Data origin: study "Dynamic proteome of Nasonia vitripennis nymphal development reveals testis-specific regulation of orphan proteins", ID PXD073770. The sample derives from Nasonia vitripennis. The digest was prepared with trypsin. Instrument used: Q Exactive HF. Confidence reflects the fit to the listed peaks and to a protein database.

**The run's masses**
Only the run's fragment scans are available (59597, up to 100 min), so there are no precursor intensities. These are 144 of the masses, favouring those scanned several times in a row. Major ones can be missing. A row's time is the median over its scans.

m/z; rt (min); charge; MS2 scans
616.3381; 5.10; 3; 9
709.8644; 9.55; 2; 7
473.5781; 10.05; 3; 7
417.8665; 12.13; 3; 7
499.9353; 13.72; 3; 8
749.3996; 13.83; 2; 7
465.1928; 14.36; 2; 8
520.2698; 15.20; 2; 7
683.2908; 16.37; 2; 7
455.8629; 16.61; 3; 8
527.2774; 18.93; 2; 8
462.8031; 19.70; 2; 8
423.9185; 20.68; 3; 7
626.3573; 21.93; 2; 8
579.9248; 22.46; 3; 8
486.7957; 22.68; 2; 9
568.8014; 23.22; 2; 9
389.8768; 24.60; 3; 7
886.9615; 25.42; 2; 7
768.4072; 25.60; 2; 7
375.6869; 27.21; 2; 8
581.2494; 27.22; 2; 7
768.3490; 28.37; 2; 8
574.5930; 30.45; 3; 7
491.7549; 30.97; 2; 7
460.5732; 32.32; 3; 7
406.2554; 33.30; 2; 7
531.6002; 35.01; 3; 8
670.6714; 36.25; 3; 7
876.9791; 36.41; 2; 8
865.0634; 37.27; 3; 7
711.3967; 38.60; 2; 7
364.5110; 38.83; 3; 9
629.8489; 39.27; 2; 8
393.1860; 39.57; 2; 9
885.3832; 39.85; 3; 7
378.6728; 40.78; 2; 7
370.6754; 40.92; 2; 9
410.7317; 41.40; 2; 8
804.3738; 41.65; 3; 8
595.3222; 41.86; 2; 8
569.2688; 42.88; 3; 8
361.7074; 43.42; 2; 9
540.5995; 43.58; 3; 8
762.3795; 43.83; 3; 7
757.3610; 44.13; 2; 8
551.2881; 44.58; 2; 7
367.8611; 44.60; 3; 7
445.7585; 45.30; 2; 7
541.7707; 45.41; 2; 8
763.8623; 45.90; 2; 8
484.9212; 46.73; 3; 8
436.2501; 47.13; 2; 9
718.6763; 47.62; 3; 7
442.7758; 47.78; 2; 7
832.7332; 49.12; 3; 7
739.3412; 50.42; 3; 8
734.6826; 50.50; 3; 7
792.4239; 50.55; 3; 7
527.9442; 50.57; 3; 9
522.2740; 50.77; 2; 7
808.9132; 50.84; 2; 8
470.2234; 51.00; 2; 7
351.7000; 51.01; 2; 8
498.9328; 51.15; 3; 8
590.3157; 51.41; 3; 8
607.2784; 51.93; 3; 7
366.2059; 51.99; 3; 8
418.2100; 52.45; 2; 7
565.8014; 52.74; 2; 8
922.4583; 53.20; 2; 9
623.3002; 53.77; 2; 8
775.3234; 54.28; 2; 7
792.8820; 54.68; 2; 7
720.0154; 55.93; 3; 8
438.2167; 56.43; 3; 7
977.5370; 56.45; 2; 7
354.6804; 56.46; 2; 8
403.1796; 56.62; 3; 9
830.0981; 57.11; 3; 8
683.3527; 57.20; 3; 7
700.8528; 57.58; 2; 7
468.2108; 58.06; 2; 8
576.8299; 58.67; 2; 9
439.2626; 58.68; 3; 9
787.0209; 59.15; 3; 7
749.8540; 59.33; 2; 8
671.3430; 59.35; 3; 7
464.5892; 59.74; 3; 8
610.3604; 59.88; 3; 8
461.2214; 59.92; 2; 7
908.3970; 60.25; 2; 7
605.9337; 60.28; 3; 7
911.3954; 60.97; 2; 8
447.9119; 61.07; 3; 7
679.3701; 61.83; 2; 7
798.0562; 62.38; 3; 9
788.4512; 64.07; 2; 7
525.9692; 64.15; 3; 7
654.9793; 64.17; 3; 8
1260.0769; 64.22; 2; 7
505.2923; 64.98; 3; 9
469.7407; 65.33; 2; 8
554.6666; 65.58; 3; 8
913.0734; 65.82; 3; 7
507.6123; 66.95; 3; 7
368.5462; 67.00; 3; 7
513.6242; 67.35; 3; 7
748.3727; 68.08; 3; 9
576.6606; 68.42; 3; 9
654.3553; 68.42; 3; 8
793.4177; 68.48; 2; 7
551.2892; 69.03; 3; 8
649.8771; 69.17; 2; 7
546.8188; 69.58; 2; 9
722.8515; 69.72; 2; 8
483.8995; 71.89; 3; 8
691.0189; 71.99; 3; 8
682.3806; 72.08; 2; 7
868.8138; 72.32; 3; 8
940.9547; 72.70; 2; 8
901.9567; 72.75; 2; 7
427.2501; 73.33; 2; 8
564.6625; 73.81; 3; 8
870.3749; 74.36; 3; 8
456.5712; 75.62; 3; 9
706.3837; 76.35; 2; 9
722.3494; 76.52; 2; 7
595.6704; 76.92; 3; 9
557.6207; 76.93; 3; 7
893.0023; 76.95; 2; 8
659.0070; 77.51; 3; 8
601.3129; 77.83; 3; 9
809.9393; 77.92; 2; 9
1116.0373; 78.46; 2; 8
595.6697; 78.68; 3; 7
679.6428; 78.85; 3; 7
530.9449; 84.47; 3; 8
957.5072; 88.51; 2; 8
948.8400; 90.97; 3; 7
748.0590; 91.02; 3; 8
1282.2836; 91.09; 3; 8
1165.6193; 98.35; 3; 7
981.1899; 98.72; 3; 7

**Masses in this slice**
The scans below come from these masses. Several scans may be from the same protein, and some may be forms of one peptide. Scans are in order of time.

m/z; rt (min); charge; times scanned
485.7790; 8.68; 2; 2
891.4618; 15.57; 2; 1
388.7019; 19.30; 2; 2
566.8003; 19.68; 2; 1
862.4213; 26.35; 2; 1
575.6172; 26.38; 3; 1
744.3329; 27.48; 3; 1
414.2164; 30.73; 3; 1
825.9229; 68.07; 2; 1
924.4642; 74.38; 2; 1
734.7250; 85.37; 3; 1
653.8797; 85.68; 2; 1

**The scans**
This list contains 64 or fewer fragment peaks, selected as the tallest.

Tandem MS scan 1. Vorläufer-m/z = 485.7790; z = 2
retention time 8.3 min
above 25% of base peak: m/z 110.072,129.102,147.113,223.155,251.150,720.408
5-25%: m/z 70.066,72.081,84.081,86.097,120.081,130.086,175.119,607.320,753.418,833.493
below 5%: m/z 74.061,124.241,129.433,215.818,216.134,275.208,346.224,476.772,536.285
First choice: HILAC[+57.0215]TKK (firm, 99%)
From: MOG interacting and ectopic P-granules protein 1 (A0A7M7H6R2)
Annotated peaks: 129.102 [y1-H2O], 110.072 [imm(H)], 223.155 [a2], 720.408 [y6], 251.150 [b2], 147.113 [y1], 84.081 [imm(K-NH3)], 130.086 [y1-NH3], 86.097 [imm(L/I)], 833.493 [y7], 607.320 [y5], 476.772 [p-H2O^2], 275.208 [y2], 536.285 [y4], 346.224 [b3-H2O], 74.061 [imm(T)]

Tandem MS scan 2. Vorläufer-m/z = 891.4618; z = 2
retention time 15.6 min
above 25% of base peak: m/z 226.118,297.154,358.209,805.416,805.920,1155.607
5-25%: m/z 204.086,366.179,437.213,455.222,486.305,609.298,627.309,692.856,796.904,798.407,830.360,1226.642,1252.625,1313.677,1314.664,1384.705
First choice: TAPQASAPGSNSQVKPGGK (good, 90%)
From: MOG interacting and ectopic P-granules protein 1 (A0A7M7H6R2)
Annotated peaks: 1155.607 [y12], 805.920 [y17^2 13C], 805.416 [y17^2], 358.209 [y4], 226.118 [int PQ], 297.154 [int APQ], 1384.705 [y15], 1226.642 [y13], 1313.677 [y14], 609.298 [b7-H2O], 455.222 [int PQASA], 486.305 [y5], 796.904 [y17-NH3^2], 627.309 [b7], 692.856 [y15^2]

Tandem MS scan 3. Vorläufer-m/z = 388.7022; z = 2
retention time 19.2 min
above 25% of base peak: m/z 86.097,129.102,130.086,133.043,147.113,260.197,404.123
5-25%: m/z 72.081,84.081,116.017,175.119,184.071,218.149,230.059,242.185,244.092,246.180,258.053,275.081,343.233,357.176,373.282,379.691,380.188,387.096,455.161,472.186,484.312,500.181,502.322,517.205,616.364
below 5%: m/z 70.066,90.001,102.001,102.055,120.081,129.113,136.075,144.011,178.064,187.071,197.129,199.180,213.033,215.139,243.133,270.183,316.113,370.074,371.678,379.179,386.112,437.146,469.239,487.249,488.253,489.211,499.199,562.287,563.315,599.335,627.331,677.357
First choice: not identified

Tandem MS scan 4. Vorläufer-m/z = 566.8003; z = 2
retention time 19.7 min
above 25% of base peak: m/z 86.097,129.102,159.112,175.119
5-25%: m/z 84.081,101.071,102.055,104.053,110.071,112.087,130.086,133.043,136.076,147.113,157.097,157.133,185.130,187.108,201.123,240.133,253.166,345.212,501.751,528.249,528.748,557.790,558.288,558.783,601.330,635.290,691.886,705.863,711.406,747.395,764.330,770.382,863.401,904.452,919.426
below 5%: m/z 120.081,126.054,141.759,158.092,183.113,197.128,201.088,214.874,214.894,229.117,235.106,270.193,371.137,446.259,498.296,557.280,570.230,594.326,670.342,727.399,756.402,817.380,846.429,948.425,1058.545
First choice: IRVENVC[+57.0215]SR (firm, 99%)
From: Diphthine--ammonia ligase (100116698, A0A7M7HJC8)
Annotated peaks: 86.097 [imm(L/I)], 175.119 [y1], 102.055 [imm(E)], 253.166 [b2-NH3], 863.401 [y7], 133.043 [imm(C(cam))], 558.288 [p-NH3^2], 112.087 [imm(R-NH3)], 557.790 [p-H2O^2], 635.290 [y5], 711.406 [b6], 764.330 [y6], 158.092 [y1-NH3], 270.193 [b2], 498.296 [b4], 594.326 [b5-H2O]

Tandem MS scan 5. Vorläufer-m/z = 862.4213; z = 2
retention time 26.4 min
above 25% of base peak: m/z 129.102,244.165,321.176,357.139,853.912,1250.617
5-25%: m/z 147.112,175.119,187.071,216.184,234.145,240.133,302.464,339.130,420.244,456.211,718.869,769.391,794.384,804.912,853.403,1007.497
First choice: DATSVDKNVESSAVSSK (firm, 99%)
From: MOG interacting and ectopic P-granules protein 1 (A0A7M7H6R2)
Annotated peaks: 129.102 [y1-H2O], 321.176 [y3], 853.912 [p-NH3^2], 1250.617 [y12], 357.139 [b4-H2O], 147.112 [y1], 1007.497 [y10], 769.391 [y15^2], 718.869 [y14^2], 456.211 [b5-H2O], 804.912 [y16^2], 420.244 [y4], 794.384 [y8], 853.403 [p-H2O^2], 234.145 [y2], 187.071 [b2]

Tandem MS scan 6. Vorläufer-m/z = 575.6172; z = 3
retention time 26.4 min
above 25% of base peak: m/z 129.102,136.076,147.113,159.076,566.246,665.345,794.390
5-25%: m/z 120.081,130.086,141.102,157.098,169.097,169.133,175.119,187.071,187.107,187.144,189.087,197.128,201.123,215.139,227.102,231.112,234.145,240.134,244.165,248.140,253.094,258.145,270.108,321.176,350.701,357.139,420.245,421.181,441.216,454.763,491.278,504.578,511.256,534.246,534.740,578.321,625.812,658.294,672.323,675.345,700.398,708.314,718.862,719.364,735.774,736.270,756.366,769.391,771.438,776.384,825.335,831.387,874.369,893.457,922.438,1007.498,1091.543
First choice: DATSVDKNVESSAVSSK at M+1 (firm, 99%)
From: MOG interacting and ectopic P-granules protein 1 (A0A7M7H6R2)
Annotated peaks: 129.102 [y1-H2O], 665.345 [y7], 159.076 [a2], 147.113 [y1], 794.390 [y8], 321.176 [y3], 187.071 [b2], 130.086 [y1-NH3], 719.364 [y14^2 13C], 769.391 [y15^2], 718.862 [y14^2], 1007.498 [y10], 831.387 [b8], 578.321 [y6], 258.145 [int SAV], 893.457 [y9], 625.812 [y12^2], 420.245 [y4], 270.108 [b3-H2O], 234.145 [y2], 357.139 [b4-H2O], 675.345 [y13^2], 491.278 [y5], 776.384 [y8-H2O], 240.134 [int SAV-H2O]

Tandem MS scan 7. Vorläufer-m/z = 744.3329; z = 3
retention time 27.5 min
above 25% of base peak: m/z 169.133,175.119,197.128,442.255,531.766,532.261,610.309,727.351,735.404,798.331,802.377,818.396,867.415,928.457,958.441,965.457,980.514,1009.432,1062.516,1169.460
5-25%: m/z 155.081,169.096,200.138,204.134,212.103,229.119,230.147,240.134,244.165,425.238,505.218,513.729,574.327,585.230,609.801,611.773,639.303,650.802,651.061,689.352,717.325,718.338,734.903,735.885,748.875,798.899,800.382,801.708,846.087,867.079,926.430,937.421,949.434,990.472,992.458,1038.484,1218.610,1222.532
First choice: GPAFHQC[+57.0215]PNC[+57.0215]PFEDNQKGK (firm, 99%)
From: MOG interacting and ectopic P-granules protein 1 (A0A7M7H6R2)
Annotated peaks: 1062.516 [y9], 531.766 [y9^2], 1009.432 [b9], 818.396 [y7], 798.331 [b7], 965.457 [y8], 1169.460 [b10], 585.230 [b10^2], 689.352 [y6], 155.081 [b2], 1222.532 [y10], 505.218 [b9^2], 204.134 [y2], 800.382 [y7-H2O], 717.325 [y12^2], 611.773 [y10^2], 574.327 [y5]

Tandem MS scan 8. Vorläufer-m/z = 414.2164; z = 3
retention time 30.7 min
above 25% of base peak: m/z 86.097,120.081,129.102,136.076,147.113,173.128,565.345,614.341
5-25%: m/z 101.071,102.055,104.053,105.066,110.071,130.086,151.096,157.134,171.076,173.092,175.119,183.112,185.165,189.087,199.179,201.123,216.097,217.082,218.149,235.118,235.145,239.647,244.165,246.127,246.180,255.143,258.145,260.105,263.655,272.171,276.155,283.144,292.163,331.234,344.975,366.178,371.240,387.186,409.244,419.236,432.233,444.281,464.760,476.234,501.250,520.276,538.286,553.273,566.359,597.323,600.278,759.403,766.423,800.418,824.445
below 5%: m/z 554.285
First choice: SISEMQPHLAK (firm, 99%)
From: Diphthine--ammonia ligase (100116698, A0A7M7HJC8)
Annotated peaks: 173.128 [a2], 86.097 [imm(L/I)], 129.102 [y1-H2O], 147.113 [y1], 565.345 [y5], 110.071 [imm(H)], 201.123 [b2], 130.086 [y1-NH3], 824.445 [y7], 102.055 [imm(E)], 183.112 [b2-H2O], 104.053 [imm(M)], 218.149 [y2], 331.234 [y3], 101.071 [imm(Q)]

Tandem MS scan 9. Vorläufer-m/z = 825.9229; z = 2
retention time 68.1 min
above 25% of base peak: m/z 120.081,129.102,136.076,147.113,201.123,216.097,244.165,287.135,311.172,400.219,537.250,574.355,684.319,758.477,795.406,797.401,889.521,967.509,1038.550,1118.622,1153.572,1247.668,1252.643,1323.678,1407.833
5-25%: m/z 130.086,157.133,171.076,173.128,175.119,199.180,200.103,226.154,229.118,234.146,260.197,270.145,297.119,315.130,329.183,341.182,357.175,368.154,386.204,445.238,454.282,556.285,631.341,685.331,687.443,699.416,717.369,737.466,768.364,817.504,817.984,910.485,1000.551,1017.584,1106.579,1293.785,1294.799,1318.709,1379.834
First choice: GSTSAETQMAINSLIK (firm, 99%)
From: MOG interacting and ectopic P-granules protein 1 (A0A7M7H6R2)
Annotated peaks: 129.102 [y1-H2O], 797.401 [y15^2], 1118.622 [y10], 889.521 [y8], 147.113 [y1], 758.477 [y7], 1247.668 [y11], 574.355 [y5], 1017.584 [y9], 130.086 [y1-NH3], 315.130 [b4-H2O], 687.443 [y6], 1318.709 [y12], 386.204 [int AINS], 1000.551 [y9-NH3], 260.197 [y2]
Another precursor seems to contribute: ISQAVDAGIIFSTDSK [z=2] - 201.123 [b2], 234.146 [y2], 329.183 [b3], 400.219 [b4], 537.250 [y5], 684.319 [y6], 910.485 [y8], 967.509 [y9], 1038.550 [y10], 1153.572 [y11], 1252.643 [y12], 1323.678 [y13]

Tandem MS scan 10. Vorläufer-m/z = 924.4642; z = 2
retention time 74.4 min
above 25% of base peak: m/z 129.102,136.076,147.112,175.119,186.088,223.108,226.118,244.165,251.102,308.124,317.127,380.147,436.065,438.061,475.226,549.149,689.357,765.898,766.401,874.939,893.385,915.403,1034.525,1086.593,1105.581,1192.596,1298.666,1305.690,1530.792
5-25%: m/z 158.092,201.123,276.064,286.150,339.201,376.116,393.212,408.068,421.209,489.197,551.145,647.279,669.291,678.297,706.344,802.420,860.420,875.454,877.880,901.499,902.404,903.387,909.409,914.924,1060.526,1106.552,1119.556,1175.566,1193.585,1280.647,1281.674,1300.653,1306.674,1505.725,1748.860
First choice: NAMPQLSASQLASAMGAAK at M+1 (good, 90%)
From: MOG interacting and ectopic P-granules protein 1 (A0A7M7H6R2)
Annotated peaks: 129.102 [y1-H2O], 1530.792 [y16], 1192.596 [y13], 317.127 [b3], 186.088 [b2], 766.401 [y16^2 13C], 1034.525 [y11], 147.112 [y1], 1105.581 [y12], 765.898 [y16^2], 1305.690 [y14], 339.201 [int PQL], 802.420 [y9-NH3], 706.344 [y8], 1175.566 [y13-NH3], 158.092 [a2], 201.123 [y2-NH3]

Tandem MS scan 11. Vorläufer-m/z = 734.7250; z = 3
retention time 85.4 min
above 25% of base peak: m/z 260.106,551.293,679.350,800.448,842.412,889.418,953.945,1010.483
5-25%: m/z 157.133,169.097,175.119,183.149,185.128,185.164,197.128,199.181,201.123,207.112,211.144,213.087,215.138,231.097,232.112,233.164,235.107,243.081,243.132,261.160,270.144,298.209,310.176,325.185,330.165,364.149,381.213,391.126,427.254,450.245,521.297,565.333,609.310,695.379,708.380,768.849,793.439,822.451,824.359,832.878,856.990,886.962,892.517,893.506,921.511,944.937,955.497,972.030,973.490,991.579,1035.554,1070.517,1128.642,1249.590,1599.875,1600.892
First choice: VC[+57.0215]TEIPINFHVVLDALAYK (firm, 99%)
From: Diphthine--ammonia ligase (100116698, A0A7M7HJC8)
Annotated peaks: 800.448 [y14^2], 260.106 [b2], 991.579 [y9], 892.517 [y8], 856.990 [y15^2], 310.176 [y2], 1128.642 [y10], 391.126 [int C[+57.0215]TE], 972.030 [y17^2], 565.333 [y5], 325.185 [int PIN], 427.254 [int VVLD], 1599.875 [y14], 695.379 [y12^2], 232.112 [a2], 381.213 [y3], 921.511 [y16^2], 708.380 [int PINFHV], 609.310 [int PINFH], 793.439 [y7]

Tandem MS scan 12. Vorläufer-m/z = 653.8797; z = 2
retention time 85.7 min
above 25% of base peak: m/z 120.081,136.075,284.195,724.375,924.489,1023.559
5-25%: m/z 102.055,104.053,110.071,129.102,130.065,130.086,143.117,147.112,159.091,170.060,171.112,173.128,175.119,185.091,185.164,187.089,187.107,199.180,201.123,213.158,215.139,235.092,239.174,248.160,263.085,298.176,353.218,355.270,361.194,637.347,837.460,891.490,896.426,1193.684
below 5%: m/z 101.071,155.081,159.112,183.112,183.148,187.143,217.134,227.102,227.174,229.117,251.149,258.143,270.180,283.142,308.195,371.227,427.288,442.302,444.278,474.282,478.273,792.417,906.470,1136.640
First choice: LGLVSLSYLWR (firm, 99%)
From: Diphthine--ammonia ligase (100116698, A0A7M7HJC8)
Annotated peaks: 924.489 [y7], 284.195 [b3], 1023.559 [y8], 724.375 [y5], 136.075 [imm(Y)], 837.460 [y6], 171.112 [b2], 185.164 [int LV-CO], 175.119 [y1], 201.123 [int SL], 173.128 [int SL-CO], 159.091 [imm(W)], 213.158 [int LV], 637.347 [y4], 143.117 [a2], 361.194 [y2], 187.107 [int VS], 270.180 [int GLV], 474.282 [y3], 1136.640 [y9], 159.112 [int VS-CO], 183.112 [int SL-H2O]

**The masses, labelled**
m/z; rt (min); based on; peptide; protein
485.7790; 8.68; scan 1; HILAC[+57.0215]TKK; MOG interacting and ectopic P-granules protein 1 (A0A7M7H6R2)
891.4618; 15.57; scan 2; TAPQASAPGSNSQVKPGGK; MOG interacting and ectopic P-granules protein 1 (A0A7M7H6R2)
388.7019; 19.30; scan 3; unknown; -
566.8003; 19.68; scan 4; IRVENVC[+57.0215]SR; Diphthine--ammonia ligase (A0A7M7HJC8)
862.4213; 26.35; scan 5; DATSVDKNVESSAVSSK; MOG interacting and ectopic P-granules protein 1 (A0A7M7H6R2)
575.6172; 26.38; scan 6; DATSVDKNVESSAVSSK at M+1; MOG interacting and ectopic P-granules protein 1 (A0A7M7H6R2)
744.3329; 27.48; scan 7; GPAFHQC[+57.0215]PNC[+57.0215]PFEDNQKGK; MOG interacting and ectopic P-granules protein 1 (A0A7M7H6R2)
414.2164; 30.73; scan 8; SISEMQPHLAK; Diphthine--ammonia ligase (A0A7M7HJC8)
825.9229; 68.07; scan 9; GSTSAETQMAINSLIK; MOG interacting and ectopic P-granules protein 1 (A0A7M7H6R2)
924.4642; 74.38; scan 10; NAMPQLSASQLASAMGAAK at M+1; MOG interacting and ectopic P-granules protein 1 (A0A7M7H6R2)
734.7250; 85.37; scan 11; VC[+57.0215]TEIPINFHVVLDALAYK; Diphthine--ammonia ligase (A0A7M7HJC8)
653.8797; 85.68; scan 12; LGLVSLSYLWR; Diphthine--ammonia ligase (A0A7M7HJC8)

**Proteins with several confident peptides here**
- Scans 1, 2, 5, 6, 7, 9 and 10: 6 peptides of MOG interacting and ectopic P-granules protein 1 (A0A7M7H6R2). These scans cover residues 119-135, 602-617, 695-713, 717-724, 751-769 and 921-939 of its 1133 residues.
- Scans 4, 8, 11 and 12: 4 peptides of Diphthine--ammonia ligase (100116698, A0A7M7HJC8). These scans cover residues 120-139, 174-184 and 406-424 of its 707 residues.